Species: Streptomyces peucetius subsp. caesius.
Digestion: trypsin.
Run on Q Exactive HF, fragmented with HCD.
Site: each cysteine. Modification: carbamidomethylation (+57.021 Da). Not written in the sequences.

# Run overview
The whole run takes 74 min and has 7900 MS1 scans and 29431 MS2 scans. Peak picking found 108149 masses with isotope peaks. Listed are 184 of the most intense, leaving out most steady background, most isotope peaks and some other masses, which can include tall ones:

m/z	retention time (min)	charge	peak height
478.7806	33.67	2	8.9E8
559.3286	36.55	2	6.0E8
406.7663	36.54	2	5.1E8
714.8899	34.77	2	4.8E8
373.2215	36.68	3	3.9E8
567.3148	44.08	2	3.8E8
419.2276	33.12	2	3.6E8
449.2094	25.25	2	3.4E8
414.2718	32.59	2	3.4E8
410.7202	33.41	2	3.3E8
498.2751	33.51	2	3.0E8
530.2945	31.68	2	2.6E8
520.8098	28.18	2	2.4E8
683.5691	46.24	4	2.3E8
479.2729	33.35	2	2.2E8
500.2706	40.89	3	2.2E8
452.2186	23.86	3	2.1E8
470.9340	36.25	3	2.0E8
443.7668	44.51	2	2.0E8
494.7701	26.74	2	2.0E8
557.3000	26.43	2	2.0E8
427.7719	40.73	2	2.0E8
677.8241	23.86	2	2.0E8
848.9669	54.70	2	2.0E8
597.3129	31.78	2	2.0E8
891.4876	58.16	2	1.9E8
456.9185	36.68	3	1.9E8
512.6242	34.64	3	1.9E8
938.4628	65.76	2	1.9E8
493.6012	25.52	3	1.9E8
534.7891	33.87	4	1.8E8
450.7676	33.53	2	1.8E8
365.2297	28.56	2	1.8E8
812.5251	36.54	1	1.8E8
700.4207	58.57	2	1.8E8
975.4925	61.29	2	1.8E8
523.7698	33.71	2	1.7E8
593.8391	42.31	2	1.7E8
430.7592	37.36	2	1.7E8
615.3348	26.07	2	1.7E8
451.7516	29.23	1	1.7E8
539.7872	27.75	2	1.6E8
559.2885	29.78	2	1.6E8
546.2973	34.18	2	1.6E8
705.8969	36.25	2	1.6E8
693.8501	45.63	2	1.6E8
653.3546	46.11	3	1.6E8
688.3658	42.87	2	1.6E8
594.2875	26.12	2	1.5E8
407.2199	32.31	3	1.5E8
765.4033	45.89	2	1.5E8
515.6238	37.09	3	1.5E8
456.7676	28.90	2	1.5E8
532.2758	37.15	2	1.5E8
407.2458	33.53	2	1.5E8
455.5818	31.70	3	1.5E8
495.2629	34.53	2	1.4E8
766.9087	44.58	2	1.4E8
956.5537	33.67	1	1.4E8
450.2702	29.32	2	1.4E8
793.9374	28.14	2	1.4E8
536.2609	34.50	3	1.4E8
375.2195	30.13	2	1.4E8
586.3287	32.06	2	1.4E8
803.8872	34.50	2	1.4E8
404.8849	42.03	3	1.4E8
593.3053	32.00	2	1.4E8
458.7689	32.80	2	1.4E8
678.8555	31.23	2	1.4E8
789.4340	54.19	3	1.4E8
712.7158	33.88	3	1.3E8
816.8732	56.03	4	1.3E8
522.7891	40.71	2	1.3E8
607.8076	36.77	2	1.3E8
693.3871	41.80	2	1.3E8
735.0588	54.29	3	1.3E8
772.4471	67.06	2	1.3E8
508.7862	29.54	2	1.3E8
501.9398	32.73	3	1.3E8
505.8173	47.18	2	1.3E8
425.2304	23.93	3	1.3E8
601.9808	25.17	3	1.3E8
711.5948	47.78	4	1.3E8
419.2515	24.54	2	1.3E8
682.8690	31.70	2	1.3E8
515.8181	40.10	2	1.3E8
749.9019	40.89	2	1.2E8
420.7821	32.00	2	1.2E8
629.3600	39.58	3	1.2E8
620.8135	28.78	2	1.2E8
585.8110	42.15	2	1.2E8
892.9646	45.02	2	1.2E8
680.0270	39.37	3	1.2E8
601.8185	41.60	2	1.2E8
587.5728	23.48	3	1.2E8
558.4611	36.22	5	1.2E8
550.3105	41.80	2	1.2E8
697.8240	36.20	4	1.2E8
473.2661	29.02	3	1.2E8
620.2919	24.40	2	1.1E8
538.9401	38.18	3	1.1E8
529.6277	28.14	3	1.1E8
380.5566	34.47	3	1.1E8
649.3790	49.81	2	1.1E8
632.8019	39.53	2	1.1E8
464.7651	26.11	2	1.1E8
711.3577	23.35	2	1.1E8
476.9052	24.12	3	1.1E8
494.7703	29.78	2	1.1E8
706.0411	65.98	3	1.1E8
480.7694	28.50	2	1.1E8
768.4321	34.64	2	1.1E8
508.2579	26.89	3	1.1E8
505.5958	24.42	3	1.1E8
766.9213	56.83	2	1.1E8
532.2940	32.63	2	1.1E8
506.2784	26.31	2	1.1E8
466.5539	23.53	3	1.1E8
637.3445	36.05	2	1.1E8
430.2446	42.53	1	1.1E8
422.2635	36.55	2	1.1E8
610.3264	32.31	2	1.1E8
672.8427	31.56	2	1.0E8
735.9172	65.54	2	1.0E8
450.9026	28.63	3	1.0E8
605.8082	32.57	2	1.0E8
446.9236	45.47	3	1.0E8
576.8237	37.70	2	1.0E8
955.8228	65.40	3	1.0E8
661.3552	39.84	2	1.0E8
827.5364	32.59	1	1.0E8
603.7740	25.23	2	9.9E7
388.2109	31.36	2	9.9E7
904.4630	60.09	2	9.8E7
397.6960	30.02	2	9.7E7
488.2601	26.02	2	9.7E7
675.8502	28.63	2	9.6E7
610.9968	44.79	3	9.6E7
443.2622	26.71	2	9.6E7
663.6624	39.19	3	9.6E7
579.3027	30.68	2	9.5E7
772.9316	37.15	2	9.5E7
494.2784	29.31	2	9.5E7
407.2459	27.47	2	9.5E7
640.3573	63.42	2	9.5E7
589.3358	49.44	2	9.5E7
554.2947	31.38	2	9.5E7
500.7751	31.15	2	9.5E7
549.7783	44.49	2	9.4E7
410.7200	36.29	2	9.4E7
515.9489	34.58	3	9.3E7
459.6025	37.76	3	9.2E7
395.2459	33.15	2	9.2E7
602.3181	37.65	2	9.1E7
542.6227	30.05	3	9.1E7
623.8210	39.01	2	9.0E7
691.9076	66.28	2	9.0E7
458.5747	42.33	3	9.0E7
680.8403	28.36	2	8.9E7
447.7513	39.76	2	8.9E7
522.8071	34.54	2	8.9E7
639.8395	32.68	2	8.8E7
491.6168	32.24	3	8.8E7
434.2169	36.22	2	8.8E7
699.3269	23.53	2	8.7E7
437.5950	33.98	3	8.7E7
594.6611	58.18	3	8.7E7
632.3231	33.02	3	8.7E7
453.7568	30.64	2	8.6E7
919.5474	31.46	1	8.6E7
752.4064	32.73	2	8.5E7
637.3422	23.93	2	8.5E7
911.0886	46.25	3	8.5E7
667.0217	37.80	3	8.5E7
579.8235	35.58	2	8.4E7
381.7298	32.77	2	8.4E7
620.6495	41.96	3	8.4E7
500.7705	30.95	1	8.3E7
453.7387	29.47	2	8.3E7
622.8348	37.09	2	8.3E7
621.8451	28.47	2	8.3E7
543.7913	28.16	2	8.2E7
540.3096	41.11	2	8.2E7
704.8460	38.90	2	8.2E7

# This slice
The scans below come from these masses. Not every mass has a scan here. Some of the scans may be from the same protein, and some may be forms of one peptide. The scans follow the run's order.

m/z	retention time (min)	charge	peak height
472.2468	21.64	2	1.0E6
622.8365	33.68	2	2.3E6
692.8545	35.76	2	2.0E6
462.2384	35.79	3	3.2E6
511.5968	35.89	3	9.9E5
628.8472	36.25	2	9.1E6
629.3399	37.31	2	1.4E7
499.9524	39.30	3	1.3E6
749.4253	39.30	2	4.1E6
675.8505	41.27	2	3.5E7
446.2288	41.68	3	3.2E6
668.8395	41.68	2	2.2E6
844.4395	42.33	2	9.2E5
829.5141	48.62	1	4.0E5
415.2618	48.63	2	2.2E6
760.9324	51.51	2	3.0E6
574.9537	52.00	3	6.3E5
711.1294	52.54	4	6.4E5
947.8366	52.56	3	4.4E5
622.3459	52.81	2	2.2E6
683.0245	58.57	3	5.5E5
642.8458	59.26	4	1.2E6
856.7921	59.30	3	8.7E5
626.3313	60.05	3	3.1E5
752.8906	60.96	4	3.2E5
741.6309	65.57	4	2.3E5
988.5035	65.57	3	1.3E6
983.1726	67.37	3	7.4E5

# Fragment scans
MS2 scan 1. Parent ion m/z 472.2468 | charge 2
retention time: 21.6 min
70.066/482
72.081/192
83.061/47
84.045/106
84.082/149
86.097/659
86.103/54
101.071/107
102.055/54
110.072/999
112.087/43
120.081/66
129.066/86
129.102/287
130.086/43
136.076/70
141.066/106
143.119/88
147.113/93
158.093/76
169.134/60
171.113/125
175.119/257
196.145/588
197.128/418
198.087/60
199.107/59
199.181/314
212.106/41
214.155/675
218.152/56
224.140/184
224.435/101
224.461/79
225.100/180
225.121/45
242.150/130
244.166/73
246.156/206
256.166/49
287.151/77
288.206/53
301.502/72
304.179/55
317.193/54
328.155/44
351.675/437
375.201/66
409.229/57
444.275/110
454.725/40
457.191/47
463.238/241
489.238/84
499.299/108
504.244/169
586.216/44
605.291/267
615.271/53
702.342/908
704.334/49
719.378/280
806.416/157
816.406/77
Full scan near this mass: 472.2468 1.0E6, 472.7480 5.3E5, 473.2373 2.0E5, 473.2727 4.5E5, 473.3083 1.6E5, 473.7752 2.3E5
Peak annotations: 175.12 = y(1), 246.16 = y(2), 375.20 = y(3), 504.24 = y(4), 605.29 = y(5), 702.34 = y(6), 351.68 = y(6)++, 242.15 = b(2), 158.09 = y(1)-NH3, 224.14 = b(2)-H2O, 225.12 = b(2)-NH3, 101.07 = a(1), 214.16 = a(2), 463.24 = prec-H2O++, 171.11 = PT-CO internal, 199.11 = PT internal, 457.19 = PTEE internal, 70.07 = imm P, 84.05 = imm E-H2O, 86.10 = imm L/I, 102.06 = imm E, 112.09 = imm R-NH3
Best match: QLPTEEAR
Conf.: confident, 99%
Runners-up: n/a
Protein: Acyl-CoA dehydrogenase family protein (OGH68_05850, A0ABY6I230)

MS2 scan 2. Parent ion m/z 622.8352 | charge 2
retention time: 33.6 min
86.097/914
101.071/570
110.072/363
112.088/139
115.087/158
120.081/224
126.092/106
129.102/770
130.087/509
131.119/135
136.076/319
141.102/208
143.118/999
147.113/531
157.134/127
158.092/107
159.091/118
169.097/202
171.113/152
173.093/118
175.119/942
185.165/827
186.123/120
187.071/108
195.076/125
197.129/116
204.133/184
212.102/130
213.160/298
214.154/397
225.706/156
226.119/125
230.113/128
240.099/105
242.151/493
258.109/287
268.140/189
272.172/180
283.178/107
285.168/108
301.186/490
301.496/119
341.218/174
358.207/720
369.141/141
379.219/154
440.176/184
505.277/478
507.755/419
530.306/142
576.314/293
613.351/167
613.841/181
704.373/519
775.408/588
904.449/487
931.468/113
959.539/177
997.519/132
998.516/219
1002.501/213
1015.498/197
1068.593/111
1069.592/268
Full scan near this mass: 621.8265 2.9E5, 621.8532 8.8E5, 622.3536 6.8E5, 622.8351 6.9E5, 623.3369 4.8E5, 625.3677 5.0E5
Peak annotations: 147.11 = y(1), 204.13 = y(2), 301.19 = y(3), 358.21 = y(4), 505.28 = y(5), 576.31 = y(6), 704.37 = y(8), 775.41 = y(9), 904.45 = y(10), 213.16 = b(2), 341.22 = b(3), 129.10 = y(1)-H2O, 130.09 = y(1)-NH3, 186.12 = y(2)-H2O, 283.18 = y(3)-H2O, 507.76 = y(11)-H2O++, 185.17 = a(2), 212.10 = GPG internal, 214.15 = LQ-CO internal, 230.11 = QE-CO internal, 240.10 = QE-H2O internal, 242.15 = LQ internal, 258.11 = QE internal, 86.10 = imm L/I, 101.07 = imm Q, 120.08 = imm F
Best match: VLQEAGAAFGPGK
Conf.: confident, 99%
Runners-up: n/a

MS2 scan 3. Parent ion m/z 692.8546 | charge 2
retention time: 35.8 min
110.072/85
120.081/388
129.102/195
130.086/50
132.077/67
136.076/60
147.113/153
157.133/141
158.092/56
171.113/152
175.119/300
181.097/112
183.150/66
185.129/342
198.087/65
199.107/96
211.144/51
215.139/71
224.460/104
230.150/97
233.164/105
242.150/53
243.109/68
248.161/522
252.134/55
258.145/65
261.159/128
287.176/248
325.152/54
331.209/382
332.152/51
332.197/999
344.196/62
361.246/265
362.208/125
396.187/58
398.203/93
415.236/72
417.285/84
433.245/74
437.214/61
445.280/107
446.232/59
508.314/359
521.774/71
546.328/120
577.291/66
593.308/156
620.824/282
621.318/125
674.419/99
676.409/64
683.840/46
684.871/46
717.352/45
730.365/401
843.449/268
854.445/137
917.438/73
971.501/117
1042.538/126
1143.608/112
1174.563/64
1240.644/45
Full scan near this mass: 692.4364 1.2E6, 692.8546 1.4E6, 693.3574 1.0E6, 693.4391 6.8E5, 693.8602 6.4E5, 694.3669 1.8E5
Peak annotations: 175.12 = y(1), 331.21 = y(3), 446.23 = y(4), 593.31 = y(5), 730.37 = y(6), 843.45 = y(7), 971.50 = y(8), 1042.54 = y(9), 521.77 = y(9)++, 1143.61 = y(10), 1240.64 = y(11), 620.82 = y(11)++, 158.09 = y(1)-NH3, 325.15 = b(4)-H2O, 396.19 = b(5)-H2O, 683.84 = prec-H2O++, 398.20 = PTAQ internal, 110.07 = imm H, 120.08 = imm F
Best match: GSPTAQLHFDGVR
Conf.: confident, 99%
Runners-up: n/a
Protein: Acyl-CoA dehydrogenase family protein (OGH68_05850, A0ABY6I230)

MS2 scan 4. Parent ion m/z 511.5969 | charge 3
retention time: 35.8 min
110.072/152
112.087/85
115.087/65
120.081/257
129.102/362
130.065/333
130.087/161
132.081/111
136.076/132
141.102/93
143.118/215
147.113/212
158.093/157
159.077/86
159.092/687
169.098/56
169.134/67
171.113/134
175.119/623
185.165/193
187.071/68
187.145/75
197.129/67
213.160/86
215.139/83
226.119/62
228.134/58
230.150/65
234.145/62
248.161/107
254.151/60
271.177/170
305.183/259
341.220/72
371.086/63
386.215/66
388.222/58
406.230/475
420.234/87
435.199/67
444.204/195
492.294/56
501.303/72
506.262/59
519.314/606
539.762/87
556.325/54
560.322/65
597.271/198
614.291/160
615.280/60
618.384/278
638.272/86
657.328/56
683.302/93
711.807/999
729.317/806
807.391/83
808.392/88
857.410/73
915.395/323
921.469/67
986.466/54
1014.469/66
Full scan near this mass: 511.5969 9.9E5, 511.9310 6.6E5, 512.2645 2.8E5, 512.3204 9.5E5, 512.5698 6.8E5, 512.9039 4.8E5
Peak annotations: 147.11 = y(1), 248.16 = y(2), 305.18 = y(3), 406.23 = y(4), 519.31 = y(5), 618.38 = y(6), 171.11 = b(2), 614.29 = b(6), 729.32 = b(7), 915.40 = b(8), 1014.47 = b(9), 129.10 = y(1)-H2O, 130.09 = y(1)-NH3, 230.15 = y(2)-H2O, 388.22 = y(4)-H2O, 501.30 = y(5)-H2O, 143.12 = a(2), 986.47 = a(9), 159.08 = TG internal, 185.17 = VI-CO internal, 187.15 = IT-CO internal, 197.13 = IT-H2O internal, 213.16 = VI internal, 215.14 = IT internal, 112.09 = imm R-NH3, 159.09 = imm W
Best match: AVRDGDDWVITGTK
Conf.: confident, 99%
Runners-up: n/a
Protein: Acyl-CoA dehydrogenase family protein (OGH68_05850, A0ABY6I230)

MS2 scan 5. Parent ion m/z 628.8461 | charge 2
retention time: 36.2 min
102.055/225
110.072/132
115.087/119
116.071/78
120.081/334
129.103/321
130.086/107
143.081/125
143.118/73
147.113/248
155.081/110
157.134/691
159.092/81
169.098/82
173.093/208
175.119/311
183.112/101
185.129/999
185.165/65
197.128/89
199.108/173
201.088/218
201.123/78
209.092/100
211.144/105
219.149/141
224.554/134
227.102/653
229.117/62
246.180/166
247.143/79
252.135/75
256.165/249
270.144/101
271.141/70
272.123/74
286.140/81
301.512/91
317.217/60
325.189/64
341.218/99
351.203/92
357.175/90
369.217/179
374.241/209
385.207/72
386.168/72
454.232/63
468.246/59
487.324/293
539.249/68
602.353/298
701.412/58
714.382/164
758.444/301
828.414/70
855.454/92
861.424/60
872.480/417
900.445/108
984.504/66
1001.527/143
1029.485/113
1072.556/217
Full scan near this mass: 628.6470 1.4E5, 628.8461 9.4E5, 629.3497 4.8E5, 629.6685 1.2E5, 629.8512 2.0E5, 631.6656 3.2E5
Peak annotations: 147.11 = y(1), 246.18 = y(2), 317.22 = y(3), 374.24 = y(4), 487.32 = y(5), 602.35 = y(6), 701.41 = y(7), 758.44 = y(8), 872.48 = y(9), 1001.53 = y(10), 1072.56 = y(11), 185.13 = b(2), 256.17 = b(3), 385.21 = b(4), 129.10 = y(1)-H2O, 130.09 = y(1)-NH3, 855.45 = y(9)-NH3, 984.50 = y(10)-NH3, 539.25 = b(6)-NH3, 157.13 = a(2), 115.09 = AA-CO internal, 143.08 = AA internal, 173.09 = AE-CO internal, 201.09 = AE internal, 201.12 = DL-CO internal, 229.12 = DL internal, 271.14 = NGV internal, 272.12 = AAE internal, 286.14 = DLG internal, 341.22 = LGAV internal, 357.18 = DLGA internal, 386.17 = AAEN internal, 102.06 = imm E
Best match: LAAENGVDLGAVK
Conf.: confident, 99%
Runners-up: n/a

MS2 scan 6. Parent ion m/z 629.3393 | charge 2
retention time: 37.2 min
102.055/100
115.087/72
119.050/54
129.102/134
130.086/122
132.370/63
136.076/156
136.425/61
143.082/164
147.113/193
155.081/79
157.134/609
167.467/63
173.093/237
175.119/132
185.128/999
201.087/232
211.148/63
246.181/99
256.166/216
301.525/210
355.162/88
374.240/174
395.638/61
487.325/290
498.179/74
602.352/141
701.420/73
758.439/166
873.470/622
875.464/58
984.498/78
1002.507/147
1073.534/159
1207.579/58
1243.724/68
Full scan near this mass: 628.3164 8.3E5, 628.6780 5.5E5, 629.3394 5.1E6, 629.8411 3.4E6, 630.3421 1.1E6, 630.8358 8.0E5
Relative to scan 5, the neutral mass is about 0.99 Da heavier. Shared peaks include scan 5's b(3), y(1), y(2), y(4), y(5), y(6), y(7) and y(8). Shifted by that mass: scan 5's y(9) to 873.47, y(10) to 1002.51.
Peak annotations: 147.11 = y(1), 246.18 = y(2), 374.24 = y(4), 487.33 = y(5), 602.35 = y(6), 701.42 = y(7), 758.44 = y(8), 873.47 = y(9), 1002.51 = y(10), 185.13 = b(2), 256.17 = b(3), 129.10 = y(1)-H2O, 130.09 = y(1)-NH3, 984.50 = y(10)-H2O, 157.13 = a(2), 115.09 = AA-CO internal, 143.08 = AA internal, 173.09 = AE-CO internal, 201.09 = AE internal, 102.06 = imm E
Best match: LAAEN[Deamidated]GVDLGAVK
Conf.: confident, 99%
Runners-up: n/a

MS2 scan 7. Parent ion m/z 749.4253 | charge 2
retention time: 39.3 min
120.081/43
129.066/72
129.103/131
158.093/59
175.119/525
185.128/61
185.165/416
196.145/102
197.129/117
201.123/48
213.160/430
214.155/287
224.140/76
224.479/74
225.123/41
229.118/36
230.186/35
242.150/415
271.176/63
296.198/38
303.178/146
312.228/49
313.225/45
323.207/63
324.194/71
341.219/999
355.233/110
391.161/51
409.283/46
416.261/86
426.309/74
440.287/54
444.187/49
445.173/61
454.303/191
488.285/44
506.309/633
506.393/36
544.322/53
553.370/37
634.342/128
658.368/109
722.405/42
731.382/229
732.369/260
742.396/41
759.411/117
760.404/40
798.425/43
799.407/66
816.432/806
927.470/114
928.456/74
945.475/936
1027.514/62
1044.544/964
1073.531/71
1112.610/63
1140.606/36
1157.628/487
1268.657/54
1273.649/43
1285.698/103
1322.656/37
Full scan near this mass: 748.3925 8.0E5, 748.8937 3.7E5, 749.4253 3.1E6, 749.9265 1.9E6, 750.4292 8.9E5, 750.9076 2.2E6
Peak annotations: 175.12 = y(1), 303.18 = y(2), 416.26 = y(3), 544.32 = y(4), 658.37 = y(5), 759.41 = y(6), 816.43 = y(7), 945.48 = y(8), 1044.54 = y(9), 1157.63 = y(10), 1285.70 = y(11), 213.16 = b(2), 341.22 = b(3), 454.30 = b(4), 553.37 = b(5), 158.09 = y(1)-NH3, 798.43 = y(7)-H2O, 799.41 = y(7)-NH3, 927.47 = y(8)-H2O, 928.46 = y(8)-NH3, 1027.51 = y(9)-NH3, 1140.61 = y(10)-NH3, 1268.66 = y(11)-NH3, 634.34 = y(11)-H2O++, 323.21 = b(3)-H2O, 324.19 = b(3)-NH3, 722.41 = b(7)-NH3, 185.17 = a(2), 313.23 = a(3), 426.31 = a(4), 201.12 = VE-CO internal, 214.16 = LQ-CO internal, 229.12 = VE internal, 242.15 = LQ internal, 355.23 = LQI internal
Best match: VLQIVEGTNQIQR
Conf.: confident, 99%
Runners-up: n/a
Protein: Acyl-CoA dehydrogenase family protein (OGH68_05850, A0ABY6I230)

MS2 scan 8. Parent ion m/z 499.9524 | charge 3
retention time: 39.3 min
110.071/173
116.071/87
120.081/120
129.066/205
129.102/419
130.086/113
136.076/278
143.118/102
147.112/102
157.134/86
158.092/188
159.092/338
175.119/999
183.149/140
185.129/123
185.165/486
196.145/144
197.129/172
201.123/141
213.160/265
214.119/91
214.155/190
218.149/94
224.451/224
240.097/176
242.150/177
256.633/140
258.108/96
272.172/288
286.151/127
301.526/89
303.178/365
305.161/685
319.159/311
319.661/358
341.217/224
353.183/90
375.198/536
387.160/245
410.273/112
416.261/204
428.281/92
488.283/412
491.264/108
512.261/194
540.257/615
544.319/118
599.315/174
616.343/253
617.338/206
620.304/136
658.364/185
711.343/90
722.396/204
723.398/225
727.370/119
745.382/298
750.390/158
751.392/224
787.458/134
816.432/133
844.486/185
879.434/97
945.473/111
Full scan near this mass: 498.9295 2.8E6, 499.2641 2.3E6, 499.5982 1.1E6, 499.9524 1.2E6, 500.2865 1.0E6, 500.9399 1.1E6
The same neutral mass as scan 7, at another charge and at about the same time. The peaks in common include scan 7's b(3), y(1), y(2), y(3), y(4), y(5), y(7) and y(8).
Peak annotations: 175.12 = y(1), 303.18 = y(2), 416.26 = y(3), 544.32 = y(4), 658.36 = y(5), 816.43 = y(7), 945.47 = y(8), 213.16 = b(2), 341.22 = b(3), 158.09 = y(1)-NH3, 286.15 = y(2)-NH3, 185.17 = a(2)
Best match: VLQIVEGTNQIQR
Conf.: confident, 99%
Runners-up: n/a
Protein: Acyl-CoA dehydrogenase family protein (OGH68_05850, A0ABY6I230)
Likely co-fragmented peptide: YRGYPIEQLAER/3 at m/z 498.93, with 375.20 = y(3), 488.28 = y(4), 540.26 = b(4), 616.34 = y(5), 745.38 = y(6), 750.39 = b(6), 879.43 = b(7)

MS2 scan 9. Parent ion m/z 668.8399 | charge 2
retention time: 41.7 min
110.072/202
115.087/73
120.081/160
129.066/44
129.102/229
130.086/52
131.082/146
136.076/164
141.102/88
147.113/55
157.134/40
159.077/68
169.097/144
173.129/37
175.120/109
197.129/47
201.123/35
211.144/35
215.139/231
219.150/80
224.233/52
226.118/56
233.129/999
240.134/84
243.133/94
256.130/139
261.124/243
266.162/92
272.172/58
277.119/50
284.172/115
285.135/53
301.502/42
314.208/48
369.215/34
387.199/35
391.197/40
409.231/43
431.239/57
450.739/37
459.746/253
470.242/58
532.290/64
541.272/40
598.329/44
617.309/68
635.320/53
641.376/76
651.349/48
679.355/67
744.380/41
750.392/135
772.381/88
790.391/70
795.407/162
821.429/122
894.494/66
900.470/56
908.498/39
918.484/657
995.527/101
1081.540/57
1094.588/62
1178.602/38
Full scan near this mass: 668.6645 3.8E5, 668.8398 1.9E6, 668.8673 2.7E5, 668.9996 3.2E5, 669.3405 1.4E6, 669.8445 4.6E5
Peak annotations: 147.11 = y(1), 284.17 = y(2), 431.24 = y(3), 532.29 = y(4), 679.36 = y(5), 750.39 = y(6), 821.43 = y(7), 918.48 = y(8), 459.75 = y(8)++, 1081.54 = y(9), 541.27 = y(9)++, 1178.60 = y(10), 159.08 = b(2), 256.13 = b(3), 129.10 = y(1)-H2O, 130.09 = y(1)-NH3, 266.16 = y(2)-H2O, 900.47 = y(8)-H2O, 450.74 = y(8)-H2O++, 131.08 = a(2), 240.13 = PAA internal, 391.20 = AAFT internal, 635.32 = PAAFTF internal, 110.07 = imm H, 120.08 = imm F, 136.08 = imm Y
Best match: SAPYPAAFTFHK
Conf.: confident, 99%
Runners-up: n/a

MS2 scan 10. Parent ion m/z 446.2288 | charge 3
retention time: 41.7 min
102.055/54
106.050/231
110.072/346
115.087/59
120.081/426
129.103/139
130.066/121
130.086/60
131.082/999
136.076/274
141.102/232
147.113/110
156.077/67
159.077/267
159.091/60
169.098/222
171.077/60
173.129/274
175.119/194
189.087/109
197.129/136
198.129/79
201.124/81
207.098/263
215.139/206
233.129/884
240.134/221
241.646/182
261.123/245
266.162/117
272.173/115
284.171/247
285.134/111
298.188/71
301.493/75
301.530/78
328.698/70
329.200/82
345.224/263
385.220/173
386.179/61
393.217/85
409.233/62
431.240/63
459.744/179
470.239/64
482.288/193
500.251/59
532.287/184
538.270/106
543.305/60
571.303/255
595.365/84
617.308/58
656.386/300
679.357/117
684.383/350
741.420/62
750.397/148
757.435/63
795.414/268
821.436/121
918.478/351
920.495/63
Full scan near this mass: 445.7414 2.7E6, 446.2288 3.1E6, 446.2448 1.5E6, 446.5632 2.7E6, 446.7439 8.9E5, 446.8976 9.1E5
The same neutral mass as scan 9, at another charge and at about the same time. Shared peaks include that scan's y(2), y(3), y(4), y(5), y(6), y(7), y(8) and y(8)++.
Peak annotations: 147.11 = y(1), 284.17 = y(2), 431.24 = y(3), 532.29 = y(4), 679.36 = y(5), 750.40 = y(6), 821.44 = y(7), 918.48 = y(8), 459.74 = y(8)++, 159.08 = b(2), 129.10 = y(1)-H2O, 130.09 = y(1)-NH3, 266.16 = y(2)-H2O, 131.08 = a(2), 240.13 = PAA internal, 500.25 = PYPAA internal, 110.07 = imm H, 120.08 = imm F, 136.08 = imm Y
Best match: SAPYPAAFTFHK
Conf.: confident, 99%
Runners-up: n/a

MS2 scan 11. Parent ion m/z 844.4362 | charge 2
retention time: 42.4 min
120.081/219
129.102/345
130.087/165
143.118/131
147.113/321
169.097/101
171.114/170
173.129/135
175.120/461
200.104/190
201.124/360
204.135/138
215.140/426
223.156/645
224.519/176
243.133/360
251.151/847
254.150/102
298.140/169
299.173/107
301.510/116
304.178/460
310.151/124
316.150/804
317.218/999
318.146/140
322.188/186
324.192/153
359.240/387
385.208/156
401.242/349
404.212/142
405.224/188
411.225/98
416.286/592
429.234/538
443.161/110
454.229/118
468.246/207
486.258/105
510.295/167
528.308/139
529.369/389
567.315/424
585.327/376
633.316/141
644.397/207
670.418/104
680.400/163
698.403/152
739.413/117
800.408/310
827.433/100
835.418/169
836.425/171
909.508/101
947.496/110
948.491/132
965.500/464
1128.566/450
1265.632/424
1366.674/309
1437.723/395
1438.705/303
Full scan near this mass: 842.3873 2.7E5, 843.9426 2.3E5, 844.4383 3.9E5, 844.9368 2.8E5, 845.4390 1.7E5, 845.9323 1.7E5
Peak annotations: 175.12 = y(1), 359.24 = y(3), 411.23 = y(7)++, 965.50 = y(9), 1128.57 = y(10), 1265.63 = y(11), 633.32 = y(11)++, 1366.67 = y(12), 1437.72 = y(13), 251.15 = b(2), 322.19 = b(3), 947.50 = y(9)-H2O, 948.49 = y(9)-NH3, 304.18 = b(3)-H2O, 405.22 = b(4)-H2O, 223.16 = a(2), 835.42 = prec-H2O++, 310.15 = ATH internal, 120.08 = imm F
Best match: HLATHYGSLSFDIAR
Conf.: confident, 99%
Runners-up: n/a

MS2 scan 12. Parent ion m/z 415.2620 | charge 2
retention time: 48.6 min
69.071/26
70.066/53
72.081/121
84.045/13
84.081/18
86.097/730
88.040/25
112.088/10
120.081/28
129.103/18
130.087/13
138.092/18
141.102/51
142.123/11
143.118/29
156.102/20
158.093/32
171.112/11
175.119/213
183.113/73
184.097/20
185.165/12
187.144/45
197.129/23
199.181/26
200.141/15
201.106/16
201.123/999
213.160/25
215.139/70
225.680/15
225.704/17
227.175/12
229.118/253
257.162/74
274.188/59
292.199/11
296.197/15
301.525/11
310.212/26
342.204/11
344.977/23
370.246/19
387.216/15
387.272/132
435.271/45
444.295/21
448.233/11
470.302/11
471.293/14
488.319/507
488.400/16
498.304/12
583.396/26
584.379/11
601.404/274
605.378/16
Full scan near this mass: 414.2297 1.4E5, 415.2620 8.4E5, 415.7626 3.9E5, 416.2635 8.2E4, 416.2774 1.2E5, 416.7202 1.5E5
Peak annotations: 175.12 = y(1), 274.19 = y(2), 387.27 = y(3), 488.32 = y(4), 601.40 = y(5), 229.12 = b(2), 342.20 = b(3), 158.09 = y(1)-NH3, 257.16 = y(2)-NH3, 370.25 = y(3)-NH3, 471.29 = y(4)-NH3, 583.40 = y(5)-H2O, 584.38 = y(5)-NH3, 292.20 = y(5)-H2O++, 88.04 = a(1), 201.12 = a(2), 185.17 = LV-CO internal, 187.14 = IT-CO internal, 197.13 = IT-H2O internal, 199.18 = LI-CO internal, 213.16 = LV internal, 215.14 = IT internal, 227.18 = LI internal, 72.08 = imm V, 86.10 = imm L/I, 112.09 = imm R-NH3
Best match: DLITLVR
Conf.: confident, 99%
Runners-up: n/a
Protein: Acyl-CoA dehydrogenase family protein (OGH68_05850, A0ABY6I230)

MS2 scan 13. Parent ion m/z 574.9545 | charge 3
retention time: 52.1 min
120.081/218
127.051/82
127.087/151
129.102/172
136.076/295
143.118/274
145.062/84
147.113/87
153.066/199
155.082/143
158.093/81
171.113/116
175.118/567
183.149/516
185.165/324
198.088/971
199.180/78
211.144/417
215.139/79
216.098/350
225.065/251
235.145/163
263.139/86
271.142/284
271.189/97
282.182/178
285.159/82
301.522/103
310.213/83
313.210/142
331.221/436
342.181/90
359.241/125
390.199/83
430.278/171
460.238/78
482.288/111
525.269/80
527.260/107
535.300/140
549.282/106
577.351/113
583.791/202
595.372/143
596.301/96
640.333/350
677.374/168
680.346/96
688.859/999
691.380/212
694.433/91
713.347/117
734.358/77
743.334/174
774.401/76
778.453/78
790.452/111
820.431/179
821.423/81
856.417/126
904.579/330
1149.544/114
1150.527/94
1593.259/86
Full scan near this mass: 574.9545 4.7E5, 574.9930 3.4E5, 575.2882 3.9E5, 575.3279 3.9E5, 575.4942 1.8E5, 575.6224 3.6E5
Peak annotations: 175.12 = y(1), 331.22 = y(2), 583.79 = y(10)++, 640.33 = y(11)++, 688.86 = y(12)++, 145.06 = b(2), 216.10 = b(3), 158.09 = y(1)-NH3, 313.21 = y(2)-H2O, 734.36 = y(6)-NH3, 1149.54 = y(10)-NH3, 680.35 = y(12)-NH3++, 127.05 = b(2)-H2O, 198.09 = b(3)-H2O, 282.18 = PLA internal, 120.08 = imm F
Best match: GSAMPLAMNVFGTDRR
Conf.: fairly confident, 90%
Runners-up: n/a
Protein: Menaquinone biosynthesis decarboxylase (OGH68_21035, A0ABY6IAH6)

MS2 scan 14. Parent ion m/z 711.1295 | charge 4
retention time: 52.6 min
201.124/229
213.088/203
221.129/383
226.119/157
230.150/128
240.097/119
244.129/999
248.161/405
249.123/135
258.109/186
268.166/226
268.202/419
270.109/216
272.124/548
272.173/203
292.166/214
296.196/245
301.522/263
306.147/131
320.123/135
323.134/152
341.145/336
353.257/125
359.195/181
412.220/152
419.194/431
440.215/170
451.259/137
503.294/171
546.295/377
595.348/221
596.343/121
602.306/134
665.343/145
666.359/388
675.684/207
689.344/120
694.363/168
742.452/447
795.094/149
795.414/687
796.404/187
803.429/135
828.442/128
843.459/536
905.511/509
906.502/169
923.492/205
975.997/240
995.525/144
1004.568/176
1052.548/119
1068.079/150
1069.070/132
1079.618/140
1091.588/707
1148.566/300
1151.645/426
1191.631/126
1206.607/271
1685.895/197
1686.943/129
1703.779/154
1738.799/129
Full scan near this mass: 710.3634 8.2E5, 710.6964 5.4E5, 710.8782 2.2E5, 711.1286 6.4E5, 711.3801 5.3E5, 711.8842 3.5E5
Peak annotations: 503.29 = y(5), 666.36 = y(6), 923.49 = y(8), 1091.59 = y(10), 546.30 = y(10)++, 1206.61 = y(11), 843.46 = y(16)++, 1068.08 = y(20)++, 795.09 = y(22)+++, 258.11 = b(3), 240.10 = b(3)-H2O, 341.15 = b(4)-H2O, 440.22 = b(5)-H2O, 268.17 = PGL internal, 306.15 = TFG internal, 412.22 = DPAK internal, 595.35 = PGLLVD internal
Best match: ADATVTFGTYKPGLLVDPAKEYAGTVR selected as M+1
Conf.: fairly confident, 90%
Runners-up: n/a

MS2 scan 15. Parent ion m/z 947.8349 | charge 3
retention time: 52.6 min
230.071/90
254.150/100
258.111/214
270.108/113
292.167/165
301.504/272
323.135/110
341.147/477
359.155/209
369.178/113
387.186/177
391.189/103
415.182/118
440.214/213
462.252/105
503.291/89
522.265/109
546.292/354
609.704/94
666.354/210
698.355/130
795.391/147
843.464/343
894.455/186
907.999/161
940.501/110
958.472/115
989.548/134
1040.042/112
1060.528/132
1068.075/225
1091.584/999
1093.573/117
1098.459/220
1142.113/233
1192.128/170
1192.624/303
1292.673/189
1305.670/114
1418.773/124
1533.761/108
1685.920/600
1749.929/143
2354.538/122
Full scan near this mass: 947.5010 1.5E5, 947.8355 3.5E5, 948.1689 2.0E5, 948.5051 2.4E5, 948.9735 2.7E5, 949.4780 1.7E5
Peak annotations: 503.29 = y(5), 666.35 = y(6), 795.39 = y(7), 462.25 = y(8)++, 1091.58 = y(10), 546.29 = y(10)++, 1305.67 = y(12), 1418.77 = y(13), 1685.92 = y(16), 843.46 = y(16)++, 1068.08 = y(20)++, 1192.13 = y(22)++, 258.11 = b(3), 359.16 = b(4), 1749.93 = b(17), 341.15 = b(4)-H2O, 440.21 = b(5)-H2O, 292.17 = YK internal, 387.19 = DATV internal, 1192.62 = y(22)++ isotope
Best match: ADATVTFGTYKPGLLVDPAKEYAGTVR selected as M+1
Conf.: fairly confident, 90%
Runners-up: n/a

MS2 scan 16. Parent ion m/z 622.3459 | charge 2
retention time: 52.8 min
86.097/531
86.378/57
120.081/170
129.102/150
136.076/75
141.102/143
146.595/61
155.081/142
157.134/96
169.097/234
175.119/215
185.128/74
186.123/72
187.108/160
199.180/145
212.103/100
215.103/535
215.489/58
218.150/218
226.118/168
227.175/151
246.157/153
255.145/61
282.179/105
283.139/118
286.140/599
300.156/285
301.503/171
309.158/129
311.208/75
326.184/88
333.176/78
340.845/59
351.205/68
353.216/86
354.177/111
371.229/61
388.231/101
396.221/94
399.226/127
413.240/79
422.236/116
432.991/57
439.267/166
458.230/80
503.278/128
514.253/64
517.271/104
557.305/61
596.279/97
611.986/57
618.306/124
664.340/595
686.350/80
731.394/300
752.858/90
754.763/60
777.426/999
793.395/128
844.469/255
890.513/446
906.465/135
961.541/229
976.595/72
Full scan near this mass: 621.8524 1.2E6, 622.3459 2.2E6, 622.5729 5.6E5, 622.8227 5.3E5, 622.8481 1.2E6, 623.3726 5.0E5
Peak annotations: 175.12 = y(1), 388.23 = y(3), 517.27 = y(4), 664.34 = y(5), 777.43 = y(6), 890.51 = y(7), 961.54 = y(8), 283.14 = b(4), 354.18 = b(5), 255.15 = a(4), 326.18 = a(5), 212.10 = GGP internal, 226.12 = GPA internal, 282.18 = PAL internal, 86.10 = imm L/I, 120.08 = imm F
Best match: AGGPALLFENVR
Conf.: confident, 99%
Runners-up: n/a
Protein: Menaquinone biosynthesis decarboxylase (OGH68_21035, A0ABY6IAH6)

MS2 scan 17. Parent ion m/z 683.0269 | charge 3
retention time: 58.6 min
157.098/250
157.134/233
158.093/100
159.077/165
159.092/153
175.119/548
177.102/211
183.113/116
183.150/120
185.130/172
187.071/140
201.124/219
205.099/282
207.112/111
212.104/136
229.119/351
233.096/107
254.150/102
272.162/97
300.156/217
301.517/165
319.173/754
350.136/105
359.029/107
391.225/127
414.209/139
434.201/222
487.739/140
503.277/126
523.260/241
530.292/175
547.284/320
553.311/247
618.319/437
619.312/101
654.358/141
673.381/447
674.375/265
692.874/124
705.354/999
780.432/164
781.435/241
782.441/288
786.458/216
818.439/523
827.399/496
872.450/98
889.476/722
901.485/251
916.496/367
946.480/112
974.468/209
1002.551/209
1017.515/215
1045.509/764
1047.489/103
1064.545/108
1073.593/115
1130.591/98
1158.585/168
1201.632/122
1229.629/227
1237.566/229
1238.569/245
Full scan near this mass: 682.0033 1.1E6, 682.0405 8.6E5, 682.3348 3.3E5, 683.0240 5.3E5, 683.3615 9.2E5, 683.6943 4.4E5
Peak annotations: 175.12 = y(1), 319.17 = y(3), 434.20 = y(4), 547.28 = y(5), 618.32 = y(6), 705.35 = y(7), 818.44 = y(8), 889.48 = y(9), 1002.55 = y(10), 1073.59 = y(11), 827.40 = b(8), 414.21 = b(8)++, 974.47 = b(9), 487.74 = b(9)++, 1045.51 = b(10), 523.26 = b(10)++, 1158.59 = b(11), 1229.63 = b(12), 158.09 = y(1)-NH3, 872.45 = y(9)-NH3, 946.48 = a(9), 1017.52 = a(10), 1130.59 = a(11), 1201.63 = a(12), 157.13 = AI-CO internal, 159.08 = SA internal, 177.10 = GF-CO internal, 183.11 = LS-H2O internal, 185.13 = AI internal, 187.07 = GE internal, 201.12 = LS internal, 205.10 = GF internal, 229.12 = LD internal, 254.15 = ALS-H2O internal, 272.16 = ALS internal, 300.16 = LGE internal
Best match: RLGEEGQGFAIALSALDSGR
Conf.: confident, 99%
Runners-up: n/a
Protein: Acyl-CoA dehydrogenase family protein (OGH68_05850, A0ABY6I230)

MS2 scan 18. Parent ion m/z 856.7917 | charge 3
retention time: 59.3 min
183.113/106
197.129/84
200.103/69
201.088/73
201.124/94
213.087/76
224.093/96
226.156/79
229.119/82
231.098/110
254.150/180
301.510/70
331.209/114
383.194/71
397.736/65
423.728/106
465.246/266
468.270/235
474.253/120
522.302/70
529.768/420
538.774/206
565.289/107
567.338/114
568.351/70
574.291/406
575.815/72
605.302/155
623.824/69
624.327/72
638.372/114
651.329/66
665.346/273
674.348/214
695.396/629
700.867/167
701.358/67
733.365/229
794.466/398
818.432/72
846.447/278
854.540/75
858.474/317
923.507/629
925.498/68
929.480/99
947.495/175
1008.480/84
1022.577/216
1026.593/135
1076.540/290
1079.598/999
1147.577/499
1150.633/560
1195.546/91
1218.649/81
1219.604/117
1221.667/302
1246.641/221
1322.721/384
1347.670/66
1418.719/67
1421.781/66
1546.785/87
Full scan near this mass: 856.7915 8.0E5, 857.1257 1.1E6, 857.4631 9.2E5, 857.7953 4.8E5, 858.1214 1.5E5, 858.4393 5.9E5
Peak annotations: 331.21 = y(3), 468.27 = y(4), 567.34 = y(5), 638.37 = y(6), 695.40 = y(7), 794.47 = y(8), 397.74 = y(8)++, 923.51 = y(9), 1022.58 = y(10), 1079.60 = y(11), 1150.63 = y(12), 575.82 = y(12)++, 1221.67 = y(13), 1322.72 = y(14), 1421.78 = y(15), 605.30 = b(5), 733.37 = b(6), 846.45 = b(7), 423.73 = b(7)++, 947.50 = b(8), 474.25 = b(8)++, 1076.54 = b(9), 538.77 = b(9)++, 1147.58 = b(10), 574.29 = b(10)++, 1246.64 = b(11), 623.82 = b(11)++, 674.35 = b(12)++, 1418.72 = b(13), 1546.79 = b(15), 929.48 = b(8)-H2O, 465.25 = b(8)-H2O++, 529.77 = b(9)-H2O++, 565.29 = b(10)-H2O++, 665.35 = b(12)-H2O++, 700.87 = b(13)-H2O++, 701.36 = b(13)-NH3++, 1218.65 = a(11), 183.11 = VT-H2O internal, 200.10 = AAG internal, 201.09 = AE internal, 201.12 = VT internal, 213.09 = TE-H2O internal, 229.12 = VE internal, 231.10 = TE internal, 624.33 = b(11)++ isotope
Best match: RFTAEQLTEAVTAAGVEVGAVHGVR
Conf.: confident, 99%
Runners-up: n/a

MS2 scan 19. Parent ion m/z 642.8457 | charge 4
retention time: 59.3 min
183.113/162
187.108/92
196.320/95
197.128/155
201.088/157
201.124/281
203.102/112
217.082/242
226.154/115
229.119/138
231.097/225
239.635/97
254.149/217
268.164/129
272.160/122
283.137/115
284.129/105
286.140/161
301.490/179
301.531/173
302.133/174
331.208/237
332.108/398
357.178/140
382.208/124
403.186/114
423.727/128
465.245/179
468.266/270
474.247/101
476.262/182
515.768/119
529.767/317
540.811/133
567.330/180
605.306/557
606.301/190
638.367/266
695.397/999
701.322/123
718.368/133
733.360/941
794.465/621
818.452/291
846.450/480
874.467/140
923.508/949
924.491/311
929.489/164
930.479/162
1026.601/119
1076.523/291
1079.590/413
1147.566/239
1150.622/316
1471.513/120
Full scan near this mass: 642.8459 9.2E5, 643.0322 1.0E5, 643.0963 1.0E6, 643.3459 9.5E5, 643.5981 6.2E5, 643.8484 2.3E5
The same neutral mass as scan 18, at another charge and at about the same time. Shared peaks include scan 18's y(4), y(5), y(6), y(7), y(8), y(9), y(11) and y(12).
Peak annotations: 331.21 = y(3), 468.27 = y(4), 567.33 = y(5), 638.37 = y(6), 695.40 = y(7), 794.47 = y(8), 923.51 = y(9), 1079.59 = y(11), 1150.62 = y(12), 476.26 = b(4), 605.31 = b(5), 733.36 = b(6), 846.45 = b(7), 423.73 = b(7)++, 474.25 = b(8)++, 1076.52 = b(9), 1147.57 = b(10), 929.49 = b(8)-H2O, 930.48 = b(8)-NH3, 465.25 = b(8)-H2O++, 529.77 = b(9)-H2O++, 818.45 = a(7), 183.11 = VT-H2O internal, 201.09 = AE internal, 201.12 = VT internal, 203.10 = TE-CO internal, 229.12 = VE internal, 231.10 = TE internal, 254.15 = AVT-H2O internal, 272.16 = AVT internal, 286.14 = GVE internal, 302.13 = TAE internal, 357.18 = AGVE internal
Best match: RFTAEQLTEAVTAAGVEVGAVHGVR
Conf.: confident, 99%
Runners-up: n/a

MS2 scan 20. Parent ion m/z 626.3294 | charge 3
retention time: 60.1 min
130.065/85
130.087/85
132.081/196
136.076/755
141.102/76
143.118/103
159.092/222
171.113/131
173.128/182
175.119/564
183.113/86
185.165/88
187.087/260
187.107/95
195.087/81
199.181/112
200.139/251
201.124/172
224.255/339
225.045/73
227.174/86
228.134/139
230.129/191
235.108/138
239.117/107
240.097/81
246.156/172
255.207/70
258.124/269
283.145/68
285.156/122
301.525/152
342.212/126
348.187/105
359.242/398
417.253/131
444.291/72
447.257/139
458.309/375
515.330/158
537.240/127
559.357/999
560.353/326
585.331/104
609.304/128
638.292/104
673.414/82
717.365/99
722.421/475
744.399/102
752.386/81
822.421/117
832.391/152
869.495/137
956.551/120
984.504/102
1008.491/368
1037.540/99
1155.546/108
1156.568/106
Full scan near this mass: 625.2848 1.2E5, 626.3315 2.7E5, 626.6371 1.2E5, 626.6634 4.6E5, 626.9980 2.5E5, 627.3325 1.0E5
Peak annotations: 175.12 = y(1), 246.16 = y(2), 359.24 = y(3), 458.31 = y(4), 559.36 = y(5), 722.42 = y(6), 869.50 = y(7), 258.12 = b(2), 822.42 = b(8), 1008.49 = b(10), 342.21 = y(3)-NH3, 1037.54 = y(9)-H2O, 230.13 = a(2), 143.12 = VA-CO internal, 171.11 = VA internal, 173.13 = TV-CO internal, 183.11 = TV-H2O internal, 195.09 = HG internal, 201.12 = TV internal, 228.13 = GVA internal, 239.12 = TH internal, 285.16 = GGVA internal, 136.08 = imm Y, 159.09 = imm W
Best match: AWITHGGVADFYTVLAR
Conf.: confident, 99%
Runners-up: n/a
Protein: Acyl-CoA dehydrogenase family protein (OGH68_05850, A0ABY6I230)

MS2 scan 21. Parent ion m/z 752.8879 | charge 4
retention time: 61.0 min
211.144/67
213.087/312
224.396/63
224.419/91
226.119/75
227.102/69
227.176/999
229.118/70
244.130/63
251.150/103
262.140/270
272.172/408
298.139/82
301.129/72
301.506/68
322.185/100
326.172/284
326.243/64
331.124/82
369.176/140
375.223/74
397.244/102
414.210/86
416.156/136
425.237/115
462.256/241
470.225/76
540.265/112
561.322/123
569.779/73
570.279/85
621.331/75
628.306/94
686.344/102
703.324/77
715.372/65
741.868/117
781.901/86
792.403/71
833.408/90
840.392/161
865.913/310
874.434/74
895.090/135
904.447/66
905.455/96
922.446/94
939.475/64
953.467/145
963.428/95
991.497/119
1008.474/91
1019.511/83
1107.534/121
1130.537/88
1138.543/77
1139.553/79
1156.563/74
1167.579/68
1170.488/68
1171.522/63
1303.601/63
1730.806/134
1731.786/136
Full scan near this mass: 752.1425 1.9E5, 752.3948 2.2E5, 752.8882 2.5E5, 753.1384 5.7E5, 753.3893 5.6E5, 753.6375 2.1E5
Peak annotations: 262.14 = y(2), 375.22 = y(3), 462.26 = y(4), 561.32 = y(5), 1019.51 = y(9), 1156.56 = y(10), 1730.81 = y(16), 865.91 = y(16)++, 922.45 = y(17)++, 895.09 = y(24)+++, 227.18 = b(2), 326.24 = b(3), 244.13 = y(2)-H2O, 1139.55 = y(10)-NH3, 569.78 = y(10)-H2O++, 570.28 = y(10)-NH3++, 326.17 = PDI internal, 331.12 = ESGG internal, 414.21 = YHL internal, 416.16 = DYH internal, 425.24 = IVPD internal, 540.27 = PDIVD internal, 703.32 = PDIVDY internal
Best match: IIVPDIVDYHLPESGGFHNCAIVSIDK
Conf.: fairly confident, 90%
Runners-up: n/a
Protein: Menaquinone biosynthesis decarboxylase (OGH68_21035, A0ABY6IAH6)

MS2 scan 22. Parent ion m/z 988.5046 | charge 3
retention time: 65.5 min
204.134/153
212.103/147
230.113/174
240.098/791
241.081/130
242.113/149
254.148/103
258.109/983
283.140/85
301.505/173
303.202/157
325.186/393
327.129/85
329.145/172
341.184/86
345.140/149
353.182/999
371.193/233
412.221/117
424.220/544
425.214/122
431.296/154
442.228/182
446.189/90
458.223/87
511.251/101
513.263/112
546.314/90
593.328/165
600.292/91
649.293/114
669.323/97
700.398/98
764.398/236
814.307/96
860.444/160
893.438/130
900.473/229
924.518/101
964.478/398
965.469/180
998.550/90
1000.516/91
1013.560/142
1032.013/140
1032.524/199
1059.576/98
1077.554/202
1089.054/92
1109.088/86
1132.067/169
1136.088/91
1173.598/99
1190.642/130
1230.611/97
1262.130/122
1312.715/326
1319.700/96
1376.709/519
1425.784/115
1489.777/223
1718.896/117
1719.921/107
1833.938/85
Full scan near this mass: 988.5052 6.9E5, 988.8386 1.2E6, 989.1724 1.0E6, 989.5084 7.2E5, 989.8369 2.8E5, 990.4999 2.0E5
Peak annotations: 204.13 = y(2), 303.20 = y(3), 431.30 = y(4), 764.40 = y(7), 893.44 = y(8), 964.48 = y(9), 1077.55 = y(10), 1190.64 = y(11), 1319.70 = y(12), 1376.71 = y(13), 1489.78 = y(14), 1718.90 = y(16), 1833.94 = y(17), 1032.01 = y(20)++, 1132.07 = y(22)++, 258.11 = b(2), 371.19 = b(3), 442.23 = b(4), 700.40 = y(7)-CH4SO, 900.47 = y(9)-CH4SO, 1013.56 = y(10)-CH4SO, 1173.60 = y(11)-NH3, 1312.72 = y(13)-CH4SO, 1425.78 = y(14)-CH4SO, 240.10 = b(2)-H2O, 241.08 = b(2)-NH3, 353.18 = b(3)-H2O, 424.22 = b(4)-H2O, 511.25 = b(5)-H2O, 230.11 = a(2), 327.13 = DTQ-H2O internal, 345.14 = DTQ internal, 458.22 = DTQI internal, 1032.52 = y(20)++ isotope
Best match: EQIASTASISAADTQIGELIAEAM[Oxidation]DKVGK
Conf.: confident, 99%
Runners-up: n/a

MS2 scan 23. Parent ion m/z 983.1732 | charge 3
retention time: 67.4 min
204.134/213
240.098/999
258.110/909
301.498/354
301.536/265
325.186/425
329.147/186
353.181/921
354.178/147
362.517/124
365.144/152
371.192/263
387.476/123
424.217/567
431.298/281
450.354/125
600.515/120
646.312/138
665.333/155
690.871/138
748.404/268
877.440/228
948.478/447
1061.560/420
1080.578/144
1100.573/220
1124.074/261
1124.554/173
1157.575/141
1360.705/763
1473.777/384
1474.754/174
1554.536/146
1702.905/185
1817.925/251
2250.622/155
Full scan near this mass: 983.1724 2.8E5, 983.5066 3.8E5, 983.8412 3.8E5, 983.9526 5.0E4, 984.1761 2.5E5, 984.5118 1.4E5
Relative to scan 22, the neutral mass is about 15.99 Da lighter. Shared peaks include that scan's b(2), b(3), y(2) and y(4). Shifted by that mass: scan 22's y(7) to 748.40, y(8) to 877.44, y(9) to 948.48, y(10) to 1061.56, y(13) to 1360.71.
Peak annotations: 204.13 = y(2), 431.30 = y(4), 748.40 = y(7), 877.44 = y(8), 948.48 = y(9), 1061.56 = y(10), 1360.71 = y(13), 1473.78 = y(14), 1702.91 = y(16), 1817.93 = y(17), 1080.58 = y(21)++, 1124.07 = y(22)++, 258.11 = b(2), 371.19 = b(3), 240.10 = b(2)-H2O, 353.18 = b(3)-H2O, 424.22 = b(4)-H2O
Best match: EQIASTASISAADTQIGELIAEAMDKVGK
Conf.: confident, 99%
Runners-up: n/a

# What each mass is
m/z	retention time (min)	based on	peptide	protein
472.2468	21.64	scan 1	QLPTEEAR	Acyl-CoA dehydrogenase family protein (A0ABY6I230)
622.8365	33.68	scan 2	VLQEAGAAFGPGK	-
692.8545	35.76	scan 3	GSPTAQLHFDGVR	Acyl-CoA dehydrogenase family protein (A0ABY6I230)
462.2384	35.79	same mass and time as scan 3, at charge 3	GSPTAQLHFDGVR	Acyl-CoA dehydrogenase family protein (A0ABY6I230)
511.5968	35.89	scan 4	AVRDGDDWVITGTK	Acyl-CoA dehydrogenase family protein (A0ABY6I230)
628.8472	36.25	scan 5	LAAENGVDLGAVK	-
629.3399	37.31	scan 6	LAAEN[Deamidated]GVDLGAVK	-
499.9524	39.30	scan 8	VLQIVEGTNQIQR	Acyl-CoA dehydrogenase family protein (A0ABY6I230)
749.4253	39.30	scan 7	VLQIVEGTNQIQR	Acyl-CoA dehydrogenase family protein (A0ABY6I230)
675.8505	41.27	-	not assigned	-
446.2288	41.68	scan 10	SAPYPAAFTFHK	-
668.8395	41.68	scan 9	SAPYPAAFTFHK	-
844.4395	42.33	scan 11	HLATHYGSLSFDIAR	-
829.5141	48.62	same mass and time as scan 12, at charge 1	DLITLVR	Acyl-CoA dehydrogenase family protein (A0ABY6I230)
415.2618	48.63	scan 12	DLITLVR	Acyl-CoA dehydrogenase family protein (A0ABY6I230)
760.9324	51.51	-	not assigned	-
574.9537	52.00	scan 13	GSAMPLAMNVFGTDRR	Menaquinone biosynthesis decarboxylase (A0ABY6IAH6)
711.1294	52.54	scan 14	ADATVTFGTYKPGLLVDPAKEYAGTVR selected as M+1	-
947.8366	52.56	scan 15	ADATVTFGTYKPGLLVDPAKEYAGTVR selected as M+1	-
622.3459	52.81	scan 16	AGGPALLFENVR	Menaquinone biosynthesis decarboxylase (A0ABY6IAH6)
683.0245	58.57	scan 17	RLGEEGQGFAIALSALDSGR	Acyl-CoA dehydrogenase family protein (A0ABY6I230)
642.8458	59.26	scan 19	RFTAEQLTEAVTAAGVEVGAVHGVR	-
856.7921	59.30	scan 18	RFTAEQLTEAVTAAGVEVGAVHGVR	-
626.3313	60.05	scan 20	AWITHGGVADFYTVLAR	Acyl-CoA dehydrogenase family protein (A0ABY6I230)
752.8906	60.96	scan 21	IIVPDIVDYHLPESGGFHNCAIVSIDK	Menaquinone biosynthesis decarboxylase (A0ABY6IAH6)
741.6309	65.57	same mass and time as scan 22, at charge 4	EQIASTASISAADTQIGELIAEAM[Oxidation]DKVGK	-
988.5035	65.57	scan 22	EQIASTASISAADTQIGELIAEAM[Oxidation]DKVGK	-
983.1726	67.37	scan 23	EQIASTASISAADTQIGELIAEAMDKVGK	-

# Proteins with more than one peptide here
- Scans 1, 3, 4, 7, 8, 12, 17 and 20: 7 peptides of Acyl-CoA dehydrogenase family protein (OGH68_05850, A0ABY6I230). These scans cover residues 12-26, 149-179, 213-225, 231-250 and 365-377 of its 390 residues.
- Scans 13, 16 and 21: 3 peptides of Menaquinone biosynthesis decarboxylase (OGH68_21035, A0ABY6IAH6). These scans cover residues 42-69 and 338-364 of its 483 residues.